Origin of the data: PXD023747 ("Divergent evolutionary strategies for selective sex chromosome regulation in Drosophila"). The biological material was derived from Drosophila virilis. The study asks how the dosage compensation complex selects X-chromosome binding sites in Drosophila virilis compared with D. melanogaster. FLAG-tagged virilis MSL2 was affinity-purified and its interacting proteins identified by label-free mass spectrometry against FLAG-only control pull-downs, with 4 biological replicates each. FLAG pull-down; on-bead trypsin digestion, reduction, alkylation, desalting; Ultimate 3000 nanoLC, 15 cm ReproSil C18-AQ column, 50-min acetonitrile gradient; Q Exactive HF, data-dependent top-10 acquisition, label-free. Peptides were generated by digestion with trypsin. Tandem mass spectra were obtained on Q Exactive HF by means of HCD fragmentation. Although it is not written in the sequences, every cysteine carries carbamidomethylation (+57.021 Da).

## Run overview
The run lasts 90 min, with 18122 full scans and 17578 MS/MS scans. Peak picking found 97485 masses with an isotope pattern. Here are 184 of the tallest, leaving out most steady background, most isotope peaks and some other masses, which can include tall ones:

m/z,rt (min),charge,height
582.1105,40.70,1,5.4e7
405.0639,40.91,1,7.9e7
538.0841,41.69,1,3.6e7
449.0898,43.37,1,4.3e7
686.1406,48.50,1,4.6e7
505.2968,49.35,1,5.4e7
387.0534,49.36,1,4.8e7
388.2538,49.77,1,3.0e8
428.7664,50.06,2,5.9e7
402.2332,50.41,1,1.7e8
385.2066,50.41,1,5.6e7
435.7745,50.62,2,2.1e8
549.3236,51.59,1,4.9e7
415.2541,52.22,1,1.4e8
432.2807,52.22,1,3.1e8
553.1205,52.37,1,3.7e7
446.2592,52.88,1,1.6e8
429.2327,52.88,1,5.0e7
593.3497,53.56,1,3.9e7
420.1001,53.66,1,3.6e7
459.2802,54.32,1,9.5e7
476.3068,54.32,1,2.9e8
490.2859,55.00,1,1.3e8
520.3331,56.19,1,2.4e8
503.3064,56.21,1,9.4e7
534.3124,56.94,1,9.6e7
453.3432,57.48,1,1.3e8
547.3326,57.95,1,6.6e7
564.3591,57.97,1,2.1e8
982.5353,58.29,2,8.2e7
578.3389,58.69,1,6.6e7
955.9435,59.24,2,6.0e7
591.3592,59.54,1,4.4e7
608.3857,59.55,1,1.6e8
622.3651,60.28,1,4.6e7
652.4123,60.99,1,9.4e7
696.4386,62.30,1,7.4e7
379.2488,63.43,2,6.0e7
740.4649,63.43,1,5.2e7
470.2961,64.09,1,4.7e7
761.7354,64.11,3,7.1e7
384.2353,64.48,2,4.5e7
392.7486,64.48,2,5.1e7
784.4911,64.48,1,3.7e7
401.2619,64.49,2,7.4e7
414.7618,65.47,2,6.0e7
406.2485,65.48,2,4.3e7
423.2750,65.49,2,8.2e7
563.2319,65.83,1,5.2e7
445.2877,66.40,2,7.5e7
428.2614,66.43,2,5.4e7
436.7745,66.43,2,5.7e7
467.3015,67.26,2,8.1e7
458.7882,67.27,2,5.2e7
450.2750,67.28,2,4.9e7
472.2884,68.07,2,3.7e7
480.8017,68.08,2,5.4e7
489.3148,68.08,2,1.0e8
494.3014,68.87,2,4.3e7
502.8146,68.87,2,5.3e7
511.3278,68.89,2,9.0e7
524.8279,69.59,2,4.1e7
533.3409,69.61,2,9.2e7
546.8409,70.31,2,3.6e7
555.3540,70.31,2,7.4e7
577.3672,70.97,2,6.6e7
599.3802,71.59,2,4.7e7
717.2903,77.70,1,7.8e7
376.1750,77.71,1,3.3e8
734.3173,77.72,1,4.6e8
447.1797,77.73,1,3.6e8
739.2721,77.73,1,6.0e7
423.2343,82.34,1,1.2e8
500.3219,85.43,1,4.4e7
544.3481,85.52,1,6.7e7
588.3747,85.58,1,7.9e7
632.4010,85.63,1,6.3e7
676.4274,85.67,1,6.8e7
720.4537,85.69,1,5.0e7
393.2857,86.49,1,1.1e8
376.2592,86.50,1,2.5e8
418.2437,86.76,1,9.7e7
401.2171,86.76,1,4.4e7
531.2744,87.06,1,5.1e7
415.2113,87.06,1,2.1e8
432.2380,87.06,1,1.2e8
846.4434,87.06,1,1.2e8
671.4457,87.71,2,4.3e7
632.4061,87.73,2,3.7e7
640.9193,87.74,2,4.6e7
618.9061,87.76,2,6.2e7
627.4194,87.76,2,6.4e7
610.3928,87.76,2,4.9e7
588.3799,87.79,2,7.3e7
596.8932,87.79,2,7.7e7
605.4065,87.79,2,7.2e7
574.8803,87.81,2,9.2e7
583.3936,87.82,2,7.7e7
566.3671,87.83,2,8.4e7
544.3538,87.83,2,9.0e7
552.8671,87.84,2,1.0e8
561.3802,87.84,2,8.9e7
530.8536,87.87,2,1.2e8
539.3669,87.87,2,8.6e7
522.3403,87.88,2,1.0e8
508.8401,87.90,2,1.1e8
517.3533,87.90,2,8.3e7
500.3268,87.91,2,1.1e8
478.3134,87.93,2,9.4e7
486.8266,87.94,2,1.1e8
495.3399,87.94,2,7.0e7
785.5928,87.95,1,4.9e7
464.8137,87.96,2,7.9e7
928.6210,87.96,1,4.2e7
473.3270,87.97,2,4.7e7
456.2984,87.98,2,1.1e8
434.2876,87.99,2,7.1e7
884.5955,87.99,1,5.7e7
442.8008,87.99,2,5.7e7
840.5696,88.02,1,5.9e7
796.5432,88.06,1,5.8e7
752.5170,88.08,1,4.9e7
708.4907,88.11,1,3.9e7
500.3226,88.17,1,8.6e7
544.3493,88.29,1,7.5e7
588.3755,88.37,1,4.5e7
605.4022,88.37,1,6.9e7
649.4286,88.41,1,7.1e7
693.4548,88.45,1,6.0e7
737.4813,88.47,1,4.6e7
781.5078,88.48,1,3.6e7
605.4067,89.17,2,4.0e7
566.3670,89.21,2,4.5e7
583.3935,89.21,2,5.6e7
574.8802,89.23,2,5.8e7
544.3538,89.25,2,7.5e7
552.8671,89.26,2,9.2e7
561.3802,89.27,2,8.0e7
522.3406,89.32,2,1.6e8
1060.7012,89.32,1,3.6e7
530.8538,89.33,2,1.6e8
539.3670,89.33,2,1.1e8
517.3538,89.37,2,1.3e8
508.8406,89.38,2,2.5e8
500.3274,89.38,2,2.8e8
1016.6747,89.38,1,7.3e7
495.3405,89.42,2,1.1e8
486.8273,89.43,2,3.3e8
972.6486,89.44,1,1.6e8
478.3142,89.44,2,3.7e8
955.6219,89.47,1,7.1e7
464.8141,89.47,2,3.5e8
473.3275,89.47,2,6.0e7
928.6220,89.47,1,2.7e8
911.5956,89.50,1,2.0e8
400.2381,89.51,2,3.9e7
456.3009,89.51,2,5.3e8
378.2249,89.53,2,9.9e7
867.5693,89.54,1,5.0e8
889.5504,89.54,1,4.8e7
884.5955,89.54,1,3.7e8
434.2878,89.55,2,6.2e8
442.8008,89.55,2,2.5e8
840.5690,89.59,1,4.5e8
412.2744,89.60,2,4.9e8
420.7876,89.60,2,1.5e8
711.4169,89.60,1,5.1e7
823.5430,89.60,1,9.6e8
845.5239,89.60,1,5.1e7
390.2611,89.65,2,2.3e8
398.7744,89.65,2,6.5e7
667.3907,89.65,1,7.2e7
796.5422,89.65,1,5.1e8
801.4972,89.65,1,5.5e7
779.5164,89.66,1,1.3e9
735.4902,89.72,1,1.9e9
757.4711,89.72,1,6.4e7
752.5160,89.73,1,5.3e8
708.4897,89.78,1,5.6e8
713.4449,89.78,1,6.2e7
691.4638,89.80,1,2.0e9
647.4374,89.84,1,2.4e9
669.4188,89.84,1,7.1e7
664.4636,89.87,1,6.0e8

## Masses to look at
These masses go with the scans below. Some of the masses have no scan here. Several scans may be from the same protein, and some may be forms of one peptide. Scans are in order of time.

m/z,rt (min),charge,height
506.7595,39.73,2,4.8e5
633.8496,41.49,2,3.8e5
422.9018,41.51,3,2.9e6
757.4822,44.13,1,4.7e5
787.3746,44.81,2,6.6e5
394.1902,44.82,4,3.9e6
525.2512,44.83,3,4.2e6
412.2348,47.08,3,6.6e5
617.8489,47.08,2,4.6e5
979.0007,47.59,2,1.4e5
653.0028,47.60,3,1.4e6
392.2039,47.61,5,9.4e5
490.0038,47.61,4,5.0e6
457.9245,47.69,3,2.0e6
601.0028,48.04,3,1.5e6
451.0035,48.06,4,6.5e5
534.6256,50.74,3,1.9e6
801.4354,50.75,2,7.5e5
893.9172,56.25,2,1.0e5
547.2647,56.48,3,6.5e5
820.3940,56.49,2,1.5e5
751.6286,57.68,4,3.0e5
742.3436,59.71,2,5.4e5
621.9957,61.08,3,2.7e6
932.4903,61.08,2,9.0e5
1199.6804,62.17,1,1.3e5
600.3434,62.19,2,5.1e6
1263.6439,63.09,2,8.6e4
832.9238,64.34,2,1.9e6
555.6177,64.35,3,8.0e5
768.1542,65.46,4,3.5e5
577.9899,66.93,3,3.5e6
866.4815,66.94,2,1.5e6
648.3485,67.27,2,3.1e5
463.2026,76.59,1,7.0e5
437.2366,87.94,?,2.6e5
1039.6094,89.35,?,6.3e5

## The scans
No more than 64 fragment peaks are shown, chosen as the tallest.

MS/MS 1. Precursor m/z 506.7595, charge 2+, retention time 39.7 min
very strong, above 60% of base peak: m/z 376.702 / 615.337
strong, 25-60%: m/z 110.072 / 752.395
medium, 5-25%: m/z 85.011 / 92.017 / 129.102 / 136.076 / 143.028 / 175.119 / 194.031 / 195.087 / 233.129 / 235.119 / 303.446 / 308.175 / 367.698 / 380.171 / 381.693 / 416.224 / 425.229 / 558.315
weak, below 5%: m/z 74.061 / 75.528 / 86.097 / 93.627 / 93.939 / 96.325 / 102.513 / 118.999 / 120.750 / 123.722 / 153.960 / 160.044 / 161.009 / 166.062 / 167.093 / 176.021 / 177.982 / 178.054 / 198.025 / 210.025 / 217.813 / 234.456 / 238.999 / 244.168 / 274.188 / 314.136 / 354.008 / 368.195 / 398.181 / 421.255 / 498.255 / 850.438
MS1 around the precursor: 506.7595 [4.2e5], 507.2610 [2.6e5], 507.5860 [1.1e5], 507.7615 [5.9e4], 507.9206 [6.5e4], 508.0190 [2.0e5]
Best match: YPHGHFVR [firm, 99%]
What each peak is:
376.70 y6^2+
615.34 y5
110.07 imm. H
752.40 y6
425.23 y7^2+
175.12 y1
136.08 imm. Y
558.32 y4
195.09 internal HG
233.13 a2
235.12 internal PH
380.17 b3-H2O
308.18 y5^2+
421.26 y3
398.18 b3
274.19 y2
167.09 internal HG-CO

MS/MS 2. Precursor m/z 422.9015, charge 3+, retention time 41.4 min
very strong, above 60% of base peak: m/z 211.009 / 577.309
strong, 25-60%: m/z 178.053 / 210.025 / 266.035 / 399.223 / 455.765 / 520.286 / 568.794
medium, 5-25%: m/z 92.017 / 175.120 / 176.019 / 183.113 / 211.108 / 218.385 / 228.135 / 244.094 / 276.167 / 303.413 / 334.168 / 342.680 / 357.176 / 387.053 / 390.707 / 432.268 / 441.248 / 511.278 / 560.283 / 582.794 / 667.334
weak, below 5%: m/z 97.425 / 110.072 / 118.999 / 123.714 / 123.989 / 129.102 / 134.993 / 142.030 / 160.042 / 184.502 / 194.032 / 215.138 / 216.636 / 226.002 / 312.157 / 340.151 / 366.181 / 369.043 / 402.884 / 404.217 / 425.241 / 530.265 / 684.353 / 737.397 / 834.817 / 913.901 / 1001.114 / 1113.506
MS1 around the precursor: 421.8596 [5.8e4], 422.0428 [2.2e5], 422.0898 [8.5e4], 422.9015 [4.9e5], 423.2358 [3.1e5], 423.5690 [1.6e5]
Best match: LNEIIHDRTR [firm, 99%]
What each peak is:
577.31 y9^2+
520.29 y8^2+
568.79 y9-NH3^2+
399.22 y6^2+
455.77 y7^2+
342.68 y5^2+
511.28 y8-H2O^2+
432.27 y3
211.11 b2-NH3
175.12 y1
244.09 internal NE
667.33 y5-NH3
228.14 b2
334.17 y5-NH3^2+
357.18 b3
390.71 y6-NH3^2+
276.17 y2
684.35 y5
340.15 b3-NH3
110.07 imm. H
530.27 y4-NH3
216.64 y3^2+

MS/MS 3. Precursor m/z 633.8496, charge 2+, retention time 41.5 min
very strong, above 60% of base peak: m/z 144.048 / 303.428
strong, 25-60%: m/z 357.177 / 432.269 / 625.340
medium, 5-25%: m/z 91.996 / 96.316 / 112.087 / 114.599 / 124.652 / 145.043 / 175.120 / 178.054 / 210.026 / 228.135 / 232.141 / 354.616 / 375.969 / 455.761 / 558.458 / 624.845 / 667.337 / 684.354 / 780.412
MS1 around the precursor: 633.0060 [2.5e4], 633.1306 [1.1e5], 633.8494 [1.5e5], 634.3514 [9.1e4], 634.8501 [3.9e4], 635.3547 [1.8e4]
Same neutral mass as scan 2, at another charge and at about the same time. Recurring here: scan 2's b2, b3, y1, y3, y5 and y7^2+.
Best match: LNEIIHDRTR [firm, 98%]
What each peak is:
625.34 parent-NH3^2+
432.27 y3
357.18 b3
455.76 y7^2+
228.14 b2
780.41 y6-NH3
624.85 parent-H2O^2+
175.12 y1
684.35 y5
112.09 imm. R-NH3

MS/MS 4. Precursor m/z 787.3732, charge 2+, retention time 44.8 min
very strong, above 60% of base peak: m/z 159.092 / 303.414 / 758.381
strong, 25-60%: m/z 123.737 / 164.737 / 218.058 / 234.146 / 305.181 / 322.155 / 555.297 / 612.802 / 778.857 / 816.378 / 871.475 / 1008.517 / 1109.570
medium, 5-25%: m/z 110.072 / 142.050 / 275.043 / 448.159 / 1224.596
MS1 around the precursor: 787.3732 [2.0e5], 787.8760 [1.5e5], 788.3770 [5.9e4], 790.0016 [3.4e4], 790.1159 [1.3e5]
Best match: WYDTHLHTSQASK [firm, 99%]
What each peak is:
758.38 y7
159.09 imm. W
778.86 parent-NH3^2+
322.16 a2
234.15 y2
871.48 y8
612.80 y11^2+
1008.52 y9
816.38 b6
305.18 y3
1109.57 y10
555.30 y10^2+
1224.60 y11
110.07 imm. H

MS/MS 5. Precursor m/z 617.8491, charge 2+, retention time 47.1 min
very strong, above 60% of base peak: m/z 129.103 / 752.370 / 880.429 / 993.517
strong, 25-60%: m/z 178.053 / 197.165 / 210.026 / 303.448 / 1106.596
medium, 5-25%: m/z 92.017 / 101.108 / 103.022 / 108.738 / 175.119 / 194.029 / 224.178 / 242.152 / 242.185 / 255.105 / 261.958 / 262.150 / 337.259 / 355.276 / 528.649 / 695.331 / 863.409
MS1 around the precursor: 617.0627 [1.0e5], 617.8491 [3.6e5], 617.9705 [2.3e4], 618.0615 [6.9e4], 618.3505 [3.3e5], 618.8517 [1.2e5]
Best match: KLLQGSFQASR [firm, 99%]
What each peak is:
993.52 y9
752.37 y7
880.43 y8
1106.60 y10
242.19 b2
355.28 b3
863.41 y8-NH3
242.15 internal LQ
101.11 a1
337.26 b3-H2O
262.15 y2
175.12 y1
224.18 b2-H2O

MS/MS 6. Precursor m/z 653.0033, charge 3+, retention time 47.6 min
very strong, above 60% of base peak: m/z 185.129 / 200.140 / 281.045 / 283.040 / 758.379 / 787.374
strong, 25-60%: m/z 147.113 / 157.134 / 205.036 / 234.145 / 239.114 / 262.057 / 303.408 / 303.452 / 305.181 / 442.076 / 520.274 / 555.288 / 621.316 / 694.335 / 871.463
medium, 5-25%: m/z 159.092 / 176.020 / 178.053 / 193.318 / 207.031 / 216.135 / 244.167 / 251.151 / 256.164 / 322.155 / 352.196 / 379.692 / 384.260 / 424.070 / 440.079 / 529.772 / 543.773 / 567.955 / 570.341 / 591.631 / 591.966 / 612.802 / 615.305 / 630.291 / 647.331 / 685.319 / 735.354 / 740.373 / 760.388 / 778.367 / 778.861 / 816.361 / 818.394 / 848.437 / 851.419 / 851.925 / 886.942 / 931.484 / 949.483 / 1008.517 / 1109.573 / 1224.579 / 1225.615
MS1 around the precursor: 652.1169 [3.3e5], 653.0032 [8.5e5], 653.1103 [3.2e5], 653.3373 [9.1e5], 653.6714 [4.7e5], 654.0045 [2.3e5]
Against scan 4, the neutral mass is about 383.26 Da heavier. Shared peaks include that scan's y2, y3, y7, y8, y9, y10, y10^2+ and y11^2+.
Best match: LAAKWYDTHLHTSQASK [firm, 99%]
What each peak is:
787.37 y13^2+
758.38 y7
185.13 b2
200.14 internal AK
694.34 y12^2+
157.13 a2
871.46 y8
555.29 y10^2+
621.32 y6
147.11 y1
234.15 y2
305.18 y3
239.11 internal TH
520.27 y5
778.86 y13-NH3^2+
612.80 y11^2+
848.44 b7
570.34 b5
740.37 y7-H2O
886.94 y15^2+
615.31 y16^3+
851.93 y14^2+ isotope
352.20 internal THL
778.37 y13-H2O^2+
851.42 y14^2+
1008.52 y9
159.09 imm. W
949.48 b8
379.69 y7^2+
1109.57 y10
543.77 b9^2+
251.15 internal HL
384.26 b4
216.14 y2-H2O
685.32 y12-H2O^2+
647.33 parent-NH3^3+
591.63 y15^3+
256.16 b3
818.39 b14-NH3^2+

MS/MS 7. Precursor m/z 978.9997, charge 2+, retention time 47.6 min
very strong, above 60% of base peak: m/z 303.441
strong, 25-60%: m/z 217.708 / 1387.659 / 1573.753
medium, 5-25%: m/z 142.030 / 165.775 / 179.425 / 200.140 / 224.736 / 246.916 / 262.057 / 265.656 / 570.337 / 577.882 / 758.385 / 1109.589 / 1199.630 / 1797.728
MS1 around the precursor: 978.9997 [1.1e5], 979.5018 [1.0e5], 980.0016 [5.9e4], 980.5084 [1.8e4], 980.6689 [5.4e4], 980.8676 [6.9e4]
The same neutral mass as scan 6, at another charge and at about the same time. Recurring here: that scan's b5, y7 and y10.
Best match: LAAKWYDTHLHTSQASK [good, 90%]
What each peak is:
1573.75 y13
1387.66 y12
758.39 y7
1109.59 y10
1199.63 b10
570.34 b5

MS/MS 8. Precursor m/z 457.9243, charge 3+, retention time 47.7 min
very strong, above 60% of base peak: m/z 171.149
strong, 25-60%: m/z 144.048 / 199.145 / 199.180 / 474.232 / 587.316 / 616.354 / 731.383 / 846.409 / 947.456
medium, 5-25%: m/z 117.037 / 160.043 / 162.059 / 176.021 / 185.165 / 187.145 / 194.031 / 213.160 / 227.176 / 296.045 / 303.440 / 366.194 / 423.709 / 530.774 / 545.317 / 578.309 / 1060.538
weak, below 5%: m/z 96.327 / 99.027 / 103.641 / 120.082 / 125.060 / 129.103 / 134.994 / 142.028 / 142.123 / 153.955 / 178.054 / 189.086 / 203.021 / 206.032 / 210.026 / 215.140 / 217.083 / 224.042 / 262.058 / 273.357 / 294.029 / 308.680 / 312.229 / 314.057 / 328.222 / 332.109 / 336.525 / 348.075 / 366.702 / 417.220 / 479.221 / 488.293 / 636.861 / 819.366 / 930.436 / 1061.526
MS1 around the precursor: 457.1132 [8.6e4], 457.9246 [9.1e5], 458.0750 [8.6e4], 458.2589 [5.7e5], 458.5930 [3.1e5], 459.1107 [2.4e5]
Best match: VVLLTDDAGNRAK [firm, 99%]
What each peak is:
171.15 a2
947.46 y9
199.18 internal LL-CO
199.15 b2
474.23 y9^2+
616.35 y6
846.41 y8
731.38 y7
587.32 y11^2+
530.77 y10^2+
545.32 y5
227.18 internal LL
366.19 y7^2+
1060.54 y10
185.17 internal VL-CO
213.16 internal VL
423.71 y8^2+
578.31 y11-H2O^2+
187.15 internal LT-CO
332.11 internal TDD
129.10 y1-H2O
215.14 internal LT
217.08 internal TD
308.68 y6^2+
312.23 b3
930.44 y9-NH3
189.09 internal TD-CO
328.22 internal LLT
488.29 y4

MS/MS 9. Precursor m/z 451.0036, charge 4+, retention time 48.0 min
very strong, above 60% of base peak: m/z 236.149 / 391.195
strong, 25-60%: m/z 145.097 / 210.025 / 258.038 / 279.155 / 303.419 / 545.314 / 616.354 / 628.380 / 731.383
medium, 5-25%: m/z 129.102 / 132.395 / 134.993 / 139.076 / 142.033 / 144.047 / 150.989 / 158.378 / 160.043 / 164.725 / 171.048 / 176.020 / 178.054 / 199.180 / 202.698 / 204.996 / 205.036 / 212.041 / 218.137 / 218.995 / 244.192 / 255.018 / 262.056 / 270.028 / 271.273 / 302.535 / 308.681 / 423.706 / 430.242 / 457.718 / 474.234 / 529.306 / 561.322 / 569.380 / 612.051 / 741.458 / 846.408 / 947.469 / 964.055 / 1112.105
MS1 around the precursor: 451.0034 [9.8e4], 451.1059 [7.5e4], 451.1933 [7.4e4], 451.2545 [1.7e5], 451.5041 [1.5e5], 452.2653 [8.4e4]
Against scan 8, the neutral mass is about 429.23 Da heavier. Recurring here: scan 8's y5, y6, y6^2+, y7, y8, y8^2+, y9 and y9^2+. Shifted by that mass: scan 8's b2 to 628.38 (b6 here), b3 to 741.46 (b7 here).
Best match: TATRVVLLTDDAGNRAK [firm, 99%]
What each peak is:
616.35 y6
731.38 y7
145.10 a2
628.38 b6
545.31 y5
308.68 y6^2+
474.23 y9^2+
741.46 b7
529.31 b5
846.41 y8
947.47 y9
423.71 y8^2+
430.24 b4
129.10 y1-H2O

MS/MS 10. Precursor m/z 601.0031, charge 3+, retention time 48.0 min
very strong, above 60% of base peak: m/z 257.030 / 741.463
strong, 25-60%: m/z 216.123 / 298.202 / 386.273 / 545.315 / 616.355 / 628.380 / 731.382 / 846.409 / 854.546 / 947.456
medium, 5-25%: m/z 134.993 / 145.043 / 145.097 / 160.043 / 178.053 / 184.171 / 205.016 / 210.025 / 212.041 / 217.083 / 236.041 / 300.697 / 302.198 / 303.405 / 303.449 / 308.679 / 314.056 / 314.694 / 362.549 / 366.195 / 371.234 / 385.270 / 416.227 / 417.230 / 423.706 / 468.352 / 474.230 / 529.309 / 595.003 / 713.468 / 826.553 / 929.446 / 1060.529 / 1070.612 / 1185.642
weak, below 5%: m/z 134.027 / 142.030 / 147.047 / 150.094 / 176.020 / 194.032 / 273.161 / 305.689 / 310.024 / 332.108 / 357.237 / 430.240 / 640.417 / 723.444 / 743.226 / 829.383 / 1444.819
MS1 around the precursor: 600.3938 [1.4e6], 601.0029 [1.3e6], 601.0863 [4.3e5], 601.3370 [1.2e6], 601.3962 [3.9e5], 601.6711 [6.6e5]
The same neutral mass as scan 9, at another charge and at about the same time. The peaks in common include that scan's y5, y6, y6^2+, y7, y8, y8^2+, y9 and y9^2+.
Best match: TATRVVLLTDDAGNRAK [firm, 99%]
What each peak is:
741.46 b7
616.36 y6
947.46 y9
846.41 y8
854.55 b8
628.38 b6
545.32 y5
731.38 y7
308.68 y6^2+
595.00 parent-H2O^3+
366.20 y7^2+
314.69 b6^2+
529.31 b5
474.23 y9^2+
423.71 y8^2+
929.45 y9-H2O
145.10 a2
1185.64 b11
1060.53 y10
713.47 a7
1070.61 b10
217.08 internal TD
826.55 a8
371.23 b7^2+
332.11 internal TDD
273.16 y5^2+
430.24 b4
305.69 b6-H2O^2+
829.38 y8-NH3
723.44 b7-H2O

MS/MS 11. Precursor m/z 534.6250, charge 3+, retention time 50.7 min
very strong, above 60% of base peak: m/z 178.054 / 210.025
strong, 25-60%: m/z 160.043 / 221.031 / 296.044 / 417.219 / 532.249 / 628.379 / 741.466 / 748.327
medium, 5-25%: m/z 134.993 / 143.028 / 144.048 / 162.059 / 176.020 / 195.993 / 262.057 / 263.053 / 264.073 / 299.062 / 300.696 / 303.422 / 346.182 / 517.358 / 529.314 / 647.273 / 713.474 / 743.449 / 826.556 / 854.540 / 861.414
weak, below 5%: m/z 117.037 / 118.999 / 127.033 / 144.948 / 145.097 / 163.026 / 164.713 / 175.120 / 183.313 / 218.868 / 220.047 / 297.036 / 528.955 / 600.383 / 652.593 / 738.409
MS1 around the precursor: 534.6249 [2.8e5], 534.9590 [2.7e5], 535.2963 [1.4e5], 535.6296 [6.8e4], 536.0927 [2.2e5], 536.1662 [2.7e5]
Against scan 9, this peptide measures about 199.13 Da lighter. Shared peaks include that scan's b5, b6 and b7. Shifted by that mass: that scan's y5 to 346.18 (y3 here), y6 to 417.22 (y4 here), y7 to 532.25 (y5 here), y8 to 647.27 (y6 here), y9 to 748.33 (y7 here).
Best match: TATRVVLLTDDAGNR [firm, 99%]
What each peak is:
748.33 y7
741.47 b7
417.22 y4
532.25 y5
628.38 b6
647.27 y6
854.54 b8
861.41 y8
346.18 y3
713.47 a7
529.31 b5
826.56 a8
600.38 a6
145.10 a2
528.96 parent-NH3^3+
175.12 y1

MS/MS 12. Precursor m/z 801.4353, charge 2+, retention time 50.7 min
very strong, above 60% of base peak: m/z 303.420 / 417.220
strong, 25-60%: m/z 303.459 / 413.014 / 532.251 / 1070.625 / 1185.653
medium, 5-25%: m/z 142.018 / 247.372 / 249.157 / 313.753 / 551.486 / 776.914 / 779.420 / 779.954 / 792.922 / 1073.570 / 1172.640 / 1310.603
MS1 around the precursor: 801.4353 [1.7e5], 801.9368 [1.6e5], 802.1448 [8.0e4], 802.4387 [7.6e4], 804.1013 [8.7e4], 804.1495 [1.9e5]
Relative to scan 10, this peptide measures about 199.13 Da lighter. The peaks in common include that scan's b10 and b11. Shifted by that mass: that scan's y6 to 417.22 (y4 here), y7 to 532.25 (y5 here).
Best match: TATRVVLLTDDAGNR [good, 90%]
What each peak is:
417.22 y4
1070.63 b10
1185.65 b11
532.25 y5
1073.57 y10
1172.64 y11
792.92 parent-NH3^2+

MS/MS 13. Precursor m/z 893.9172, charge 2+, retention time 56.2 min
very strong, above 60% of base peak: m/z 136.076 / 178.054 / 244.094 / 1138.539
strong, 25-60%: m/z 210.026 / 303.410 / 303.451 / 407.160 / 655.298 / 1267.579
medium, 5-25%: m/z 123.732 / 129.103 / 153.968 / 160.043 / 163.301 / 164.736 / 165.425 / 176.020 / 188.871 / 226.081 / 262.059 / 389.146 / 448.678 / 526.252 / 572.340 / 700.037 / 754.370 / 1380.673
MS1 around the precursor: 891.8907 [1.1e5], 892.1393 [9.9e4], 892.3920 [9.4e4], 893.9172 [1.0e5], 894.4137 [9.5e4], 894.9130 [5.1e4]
Best match: ENYLEGNVNVESYEK [good, 90%]
What each peak is:
1138.54 y10
244.09 b2
136.08 imm. Y
1267.58 y11
407.16 b3
655.30 y5
389.15 b3-H2O
1380.67 y12
526.25 y4
226.08 b2-H2O
754.37 y6
129.10 y1-H2O

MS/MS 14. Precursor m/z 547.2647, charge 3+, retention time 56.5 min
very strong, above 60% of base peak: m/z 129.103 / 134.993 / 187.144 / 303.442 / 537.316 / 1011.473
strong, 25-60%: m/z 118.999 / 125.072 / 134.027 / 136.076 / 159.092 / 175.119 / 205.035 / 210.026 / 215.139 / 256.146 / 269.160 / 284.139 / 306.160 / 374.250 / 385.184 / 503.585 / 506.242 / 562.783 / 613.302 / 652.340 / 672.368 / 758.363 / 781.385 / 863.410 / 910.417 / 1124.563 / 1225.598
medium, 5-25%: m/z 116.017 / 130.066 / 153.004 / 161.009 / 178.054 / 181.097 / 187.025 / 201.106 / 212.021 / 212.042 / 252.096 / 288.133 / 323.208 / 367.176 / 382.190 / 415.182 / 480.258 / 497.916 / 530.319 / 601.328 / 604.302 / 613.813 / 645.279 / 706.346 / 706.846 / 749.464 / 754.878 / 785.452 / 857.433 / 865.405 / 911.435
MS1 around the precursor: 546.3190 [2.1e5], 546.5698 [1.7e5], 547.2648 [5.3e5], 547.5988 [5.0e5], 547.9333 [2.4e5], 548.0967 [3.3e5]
Best match: MPWTITEEDYAKR [firm, 99%]
What each peak is:
1011.47 y8
187.14 internal TI-CO
537.32 y4
159.09 imm. W
613.30 y10^2+
1225.60 y10
652.34 y5
781.39 y6
256.15 internal PW-CO
175.12 y1
910.42 y7
506.24 y8^2+
284.14 internal PW
136.08 imm. Y
374.25 y3
1124.56 y9
503.59 y12^3+
562.78 y9^2+
269.16 y4^2+
385.18 internal PWT
215.14 internal TI
706.85 y11^2+ isotope
382.19 y6-H2O^2+
367.18 internal PWT-H2O
706.35 y11^2+
604.30 y10-H2O^2+
754.88 y12^2+
201.11 a2
288.13 internal WT
415.18 b3

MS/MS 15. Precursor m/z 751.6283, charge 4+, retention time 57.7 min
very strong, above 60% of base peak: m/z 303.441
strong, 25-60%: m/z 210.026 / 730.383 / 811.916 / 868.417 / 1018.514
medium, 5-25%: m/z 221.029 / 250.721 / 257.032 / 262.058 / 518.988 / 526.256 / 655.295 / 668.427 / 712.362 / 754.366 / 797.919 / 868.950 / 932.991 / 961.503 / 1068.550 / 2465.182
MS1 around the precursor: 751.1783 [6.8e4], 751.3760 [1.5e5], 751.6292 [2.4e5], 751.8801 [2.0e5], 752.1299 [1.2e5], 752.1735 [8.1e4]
Best match: KLLQGSFQASRENYLEGNVNVESYEK with an M+1 precursor [good, 90%]
What each peak is:
811.92 b14^2+
868.42 y7
730.38 b13^2+
1018.51 b18^2+
655.30 y5
526.26 y4
932.99 b16^2+
961.50 b17^2+
754.37 y6
712.36 b19^3+

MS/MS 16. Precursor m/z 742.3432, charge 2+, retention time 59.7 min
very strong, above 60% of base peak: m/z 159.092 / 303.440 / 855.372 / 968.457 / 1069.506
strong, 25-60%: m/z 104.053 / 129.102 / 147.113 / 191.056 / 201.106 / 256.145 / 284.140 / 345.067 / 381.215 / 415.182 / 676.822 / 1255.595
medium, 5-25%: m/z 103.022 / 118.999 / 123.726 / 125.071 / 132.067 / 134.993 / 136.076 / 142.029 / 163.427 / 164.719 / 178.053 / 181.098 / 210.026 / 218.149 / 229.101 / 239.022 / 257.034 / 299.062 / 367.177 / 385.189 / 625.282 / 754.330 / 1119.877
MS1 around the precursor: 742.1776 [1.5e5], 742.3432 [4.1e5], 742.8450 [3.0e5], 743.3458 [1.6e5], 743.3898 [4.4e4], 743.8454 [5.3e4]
Against scan 14, the neutral mass is about 156.10 Da lighter. Shared peaks include that scan's b3. Moved by the same mass: that scan's y3 to 218.15 (y2 here), y4 to 381.22 (y3 here), y6 to 625.28 (y5 here), y7 to 754.33 (y6 here), y8 to 855.37 (y7 here).
Best match: MPWTITEEDYAK [firm, 99%]
What each peak is:
1069.51 y9
855.37 y7
159.09 imm. W
968.46 y8
104.05 imm. M
1255.60 y10
284.14 internal PW
256.15 internal PW-CO
381.22 y3
415.18 b3
147.11 y1
676.82 y11^2+
201.11 a2
129.10 y1-H2O
625.28 y5
136.08 imm. Y
229.10 b2
367.18 internal PWT-H2O
385.19 internal PWT
754.33 y6
218.15 y2

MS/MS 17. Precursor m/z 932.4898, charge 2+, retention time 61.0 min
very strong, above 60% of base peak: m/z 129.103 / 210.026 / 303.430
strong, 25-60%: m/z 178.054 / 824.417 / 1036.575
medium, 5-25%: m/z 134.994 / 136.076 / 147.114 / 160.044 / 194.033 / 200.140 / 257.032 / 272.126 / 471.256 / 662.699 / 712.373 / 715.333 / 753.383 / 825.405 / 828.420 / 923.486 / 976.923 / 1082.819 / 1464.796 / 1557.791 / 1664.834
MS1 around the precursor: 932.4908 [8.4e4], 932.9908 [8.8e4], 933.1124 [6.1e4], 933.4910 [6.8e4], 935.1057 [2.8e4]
Best match: AKAEAEDILVASAADYVK [good, 90%]
What each peak is:
129.10 y1-H2O
824.42 y8
1036.58 y10
923.49 y9
200.14 b2
1464.80 y14
753.38 y7
272.13 internal AEA
471.26 b5
1664.83 y16
828.42 b8
715.33 b7
147.11 y1
136.08 imm. Y

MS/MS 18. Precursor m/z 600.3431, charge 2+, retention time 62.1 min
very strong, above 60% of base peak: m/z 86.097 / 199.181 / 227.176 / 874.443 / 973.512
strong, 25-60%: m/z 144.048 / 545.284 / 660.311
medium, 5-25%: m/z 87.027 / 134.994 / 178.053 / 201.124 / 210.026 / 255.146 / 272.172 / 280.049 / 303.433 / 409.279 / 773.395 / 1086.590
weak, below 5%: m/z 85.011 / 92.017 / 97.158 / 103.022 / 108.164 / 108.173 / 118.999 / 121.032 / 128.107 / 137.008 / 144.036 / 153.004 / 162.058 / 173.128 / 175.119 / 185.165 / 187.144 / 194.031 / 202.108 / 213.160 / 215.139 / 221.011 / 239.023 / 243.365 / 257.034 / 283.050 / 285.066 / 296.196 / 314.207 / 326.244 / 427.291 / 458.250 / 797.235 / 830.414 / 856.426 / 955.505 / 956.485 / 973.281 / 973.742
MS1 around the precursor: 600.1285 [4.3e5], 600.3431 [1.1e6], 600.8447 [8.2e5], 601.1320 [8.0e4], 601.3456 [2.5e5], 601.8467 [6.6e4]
Best match: IIVTIDSWPR [firm, 99%]
What each peak is:
973.51 y8
199.18 a2
86.10 imm. L/I
227.18 b2
874.44 y7
545.28 y4
660.31 y5
773.40 y6
255.15 y2-NH3
272.17 y2
1086.59 y9
201.12 internal VT
409.28 b4-H2O
173.13 internal VT-CO
296.20 internal IVT-H2O
326.24 b3
458.25 y3
175.12 y1
213.16 internal IV
955.51 y8-H2O
185.17 internal IV-CO
187.14 internal TI-CO
427.29 b4
314.21 internal IVT
215.14 internal TI
856.43 y7-H2O
956.49 y8-NH3

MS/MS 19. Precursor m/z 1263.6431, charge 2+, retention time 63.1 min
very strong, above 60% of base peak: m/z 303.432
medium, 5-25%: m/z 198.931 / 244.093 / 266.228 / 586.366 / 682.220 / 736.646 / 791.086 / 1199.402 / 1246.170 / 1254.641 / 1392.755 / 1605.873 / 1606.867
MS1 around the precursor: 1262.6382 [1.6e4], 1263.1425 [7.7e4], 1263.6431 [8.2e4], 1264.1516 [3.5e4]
Best match: ENYLEGNVNVESYEKGILIQGR with an M+2 precursor [tentative, 60%]
What each peak is:
586.37 y5
1606.87 y14 isotope
1605.87 y14
1392.76 y12
244.09 b2

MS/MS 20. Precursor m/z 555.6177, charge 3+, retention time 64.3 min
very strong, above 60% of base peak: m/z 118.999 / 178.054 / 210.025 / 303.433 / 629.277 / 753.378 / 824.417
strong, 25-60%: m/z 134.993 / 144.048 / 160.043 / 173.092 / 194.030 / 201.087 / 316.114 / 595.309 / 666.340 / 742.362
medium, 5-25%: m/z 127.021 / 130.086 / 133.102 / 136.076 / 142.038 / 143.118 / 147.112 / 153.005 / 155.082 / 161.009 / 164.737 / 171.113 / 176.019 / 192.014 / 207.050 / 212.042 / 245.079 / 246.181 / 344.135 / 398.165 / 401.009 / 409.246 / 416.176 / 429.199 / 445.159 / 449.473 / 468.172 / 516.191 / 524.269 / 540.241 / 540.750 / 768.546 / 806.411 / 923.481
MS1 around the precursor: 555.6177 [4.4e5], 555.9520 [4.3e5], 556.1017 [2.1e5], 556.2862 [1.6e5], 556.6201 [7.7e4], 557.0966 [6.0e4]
Against scan 17, the neutral mass is about 199.13 Da lighter. Recurring here: that scan's y1, y7, y8 and y9. Shifted by that mass: that scan's b7 to 516.19 (b5 here), b8 to 629.28 (b6 here).
Best match: AEAEDILVASAADYVK [firm, 99%]
What each peak is:
753.38 y7
824.42 y8
629.28 b6
201.09 b2
173.09 a2
666.34 y6
316.11 internal AED
742.36 b7
595.31 y5
516.19 b5
429.20 internal AEDI
409.25 y3
524.27 y4
923.48 y9
806.41 y8-H2O
246.18 y2
130.09 y1-NH3
136.08 imm. Y
171.11 internal VA
147.11 y1
143.12 internal VA-CO
445.16 internal EAED
245.08 internal ED

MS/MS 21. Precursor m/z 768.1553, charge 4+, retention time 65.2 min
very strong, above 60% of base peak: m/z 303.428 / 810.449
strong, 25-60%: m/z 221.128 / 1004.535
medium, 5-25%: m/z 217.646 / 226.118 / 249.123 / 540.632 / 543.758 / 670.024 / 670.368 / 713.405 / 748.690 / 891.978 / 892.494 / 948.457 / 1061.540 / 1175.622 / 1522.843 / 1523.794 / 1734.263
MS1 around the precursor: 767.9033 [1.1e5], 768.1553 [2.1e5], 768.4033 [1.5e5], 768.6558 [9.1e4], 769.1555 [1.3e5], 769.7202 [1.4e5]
Best match: TFENEKQALPQYPPHLSMKELLEGLR with an M+1 precursor [good, 90%]
What each peak is:
810.45 y14^2+
1004.54 y17^2+
221.13 a2
1061.54 b9
226.12 internal PQ
948.46 b8
670.02 y17^3+
891.98 y15^2+
1175.62 y10
713.41 y12^2+
540.63 y14^3+
249.12 b2
1522.84 y13

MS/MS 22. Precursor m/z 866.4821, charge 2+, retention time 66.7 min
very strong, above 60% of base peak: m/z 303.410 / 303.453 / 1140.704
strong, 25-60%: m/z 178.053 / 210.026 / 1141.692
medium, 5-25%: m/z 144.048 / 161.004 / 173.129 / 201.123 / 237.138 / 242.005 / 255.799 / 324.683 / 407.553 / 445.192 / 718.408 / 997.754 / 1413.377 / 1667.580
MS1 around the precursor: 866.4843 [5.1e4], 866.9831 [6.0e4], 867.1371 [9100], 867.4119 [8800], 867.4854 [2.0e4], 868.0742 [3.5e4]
Best match: SLEDFPLLVDKLSQK [good, 90%]
What each peak is:
1140.70 y10
173.13 a2
201.12 b2
445.19 b4
718.41 y6

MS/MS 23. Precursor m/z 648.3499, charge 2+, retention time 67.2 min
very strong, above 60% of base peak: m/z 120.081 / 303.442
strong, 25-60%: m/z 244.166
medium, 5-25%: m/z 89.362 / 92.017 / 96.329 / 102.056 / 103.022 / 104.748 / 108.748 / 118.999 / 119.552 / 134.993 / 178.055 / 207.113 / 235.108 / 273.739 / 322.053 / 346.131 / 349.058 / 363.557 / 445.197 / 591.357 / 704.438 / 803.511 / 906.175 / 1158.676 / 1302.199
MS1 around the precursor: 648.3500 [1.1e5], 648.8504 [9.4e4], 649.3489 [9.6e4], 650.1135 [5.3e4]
Best match: FSEEVLSFLPK [good, 90%]
What each peak is:
120.08 imm. F
244.17 y2
207.11 a2
704.44 y6
235.11 b2
803.51 y7
591.36 y5
102.06 imm. E
445.20 internal SEEV

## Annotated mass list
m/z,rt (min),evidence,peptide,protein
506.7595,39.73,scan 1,YPHGHFVR,Exosome complex exonuclease RRP44 (B4LXN5)
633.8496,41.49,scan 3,LNEIIHDRTR,Exosome complex exonuclease RRP44 (B4LXN5)
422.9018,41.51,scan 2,LNEIIHDRTR,Exosome complex exonuclease RRP44 (B4LXN5)
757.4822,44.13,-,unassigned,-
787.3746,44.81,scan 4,WYDTHLHTSQASK,Exosome complex exonuclease RRP44 (B4LXN5)
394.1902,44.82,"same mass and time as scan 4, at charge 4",WYDTHLHTSQASK,Exosome complex exonuclease RRP44 (B4LXN5)
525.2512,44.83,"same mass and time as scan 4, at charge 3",WYDTHLHTSQASK,Exosome complex exonuclease RRP44 (B4LXN5)
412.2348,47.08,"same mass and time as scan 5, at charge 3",KLLQGSFQASR,Exosome complex exonuclease RRP44 (B4LXN5)
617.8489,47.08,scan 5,KLLQGSFQASR,Exosome complex exonuclease RRP44 (B4LXN5)
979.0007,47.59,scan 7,LAAKWYDTHLHTSQASK,Exosome complex exonuclease RRP44 (B4LXN5)
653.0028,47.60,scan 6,LAAKWYDTHLHTSQASK,Exosome complex exonuclease RRP44 (B4LXN5)
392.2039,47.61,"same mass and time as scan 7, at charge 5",LAAKWYDTHLHTSQASK,Exosome complex exonuclease RRP44 (B4LXN5)
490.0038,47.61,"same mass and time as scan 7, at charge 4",LAAKWYDTHLHTSQASK,Exosome complex exonuclease RRP44 (B4LXN5)
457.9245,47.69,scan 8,VVLLTDDAGNRAK,Exosome complex exonuclease RRP44 (B4LXN5)
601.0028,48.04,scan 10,TATRVVLLTDDAGNRAK,Exosome complex exonuclease RRP44 (B4LXN5)
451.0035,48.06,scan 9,TATRVVLLTDDAGNRAK,Exosome complex exonuclease RRP44 (B4LXN5)
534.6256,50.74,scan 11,TATRVVLLTDDAGNR,Exosome complex exonuclease RRP44 (B4LXN5)
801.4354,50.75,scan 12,TATRVVLLTDDAGNR,Exosome complex exonuclease RRP44 (B4LXN5)
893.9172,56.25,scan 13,ENYLEGNVNVESYEK,Exosome complex exonuclease RRP44 (B4LXN5)
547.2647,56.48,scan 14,MPWTITEEDYAKR,Exosome complex exonuclease RRP44 (B4LXN5)
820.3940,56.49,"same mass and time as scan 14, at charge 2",MPWTITEEDYAKR,Exosome complex exonuclease RRP44 (B4LXN5)
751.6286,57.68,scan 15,KLLQGSFQASRENYLEGNVNVESYEK with an M+1 precursor,Exosome complex exonuclease RRP44 (B4LXN5)
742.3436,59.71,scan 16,MPWTITEEDYAK,Exosome complex exonuclease RRP44 (B4LXN5)
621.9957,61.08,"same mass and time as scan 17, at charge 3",AKAEAEDILVASAADYVK,Exosome complex exonuclease RRP44 (B4LXN5)
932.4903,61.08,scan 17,AKAEAEDILVASAADYVK,Exosome complex exonuclease RRP44 (B4LXN5)
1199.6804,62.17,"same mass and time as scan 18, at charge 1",IIVTIDSWPR,Exosome complex exonuclease RRP44 (B4LXN5)
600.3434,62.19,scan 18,IIVTIDSWPR,Exosome complex exonuclease RRP44 (B4LXN5)
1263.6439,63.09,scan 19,ENYLEGNVNVESYEKGILIQGR with an M+2 precursor (uncertain),"Exosome complex exonuclease RRP44 (B4LXN5), if the peptide is right"
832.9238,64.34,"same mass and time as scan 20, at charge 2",AEAEDILVASAADYVK,Exosome complex exonuclease RRP44 (B4LXN5)
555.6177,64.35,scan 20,AEAEDILVASAADYVK,Exosome complex exonuclease RRP44 (B4LXN5)
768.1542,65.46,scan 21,TFENEKQALPQYPPHLSMKELLEGLR with an M+1 precursor,Exosome complex exonuclease RRP44 (B4LXN5)
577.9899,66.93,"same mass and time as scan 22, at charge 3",SLEDFPLLVDKLSQK,Exosome complex exonuclease RRP44 (B4LXN5)
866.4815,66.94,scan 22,SLEDFPLLVDKLSQK,Exosome complex exonuclease RRP44 (B4LXN5)
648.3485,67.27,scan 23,FSEEVLSFLPK,Exosome complex exonuclease RRP44 (B4LXN5)
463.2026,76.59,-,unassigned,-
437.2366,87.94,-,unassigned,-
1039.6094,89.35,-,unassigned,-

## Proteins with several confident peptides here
- Scans 1, 2, 3, 4, 5, 6, 7, 8, 9, 10, 11, 12, 13, 14, 15, 16, 17, 18, 20, 21, 22 and 23: 18 peptides of Exosome complex exonuclease RRP44 (Dvir\GJ23805, B4LXN5). These scans cover residues 107-116, 149-165, 173-246, 249-274, 404-413, 417-424 and 450-473 of its 979 residues. Scan 19 may belong here too.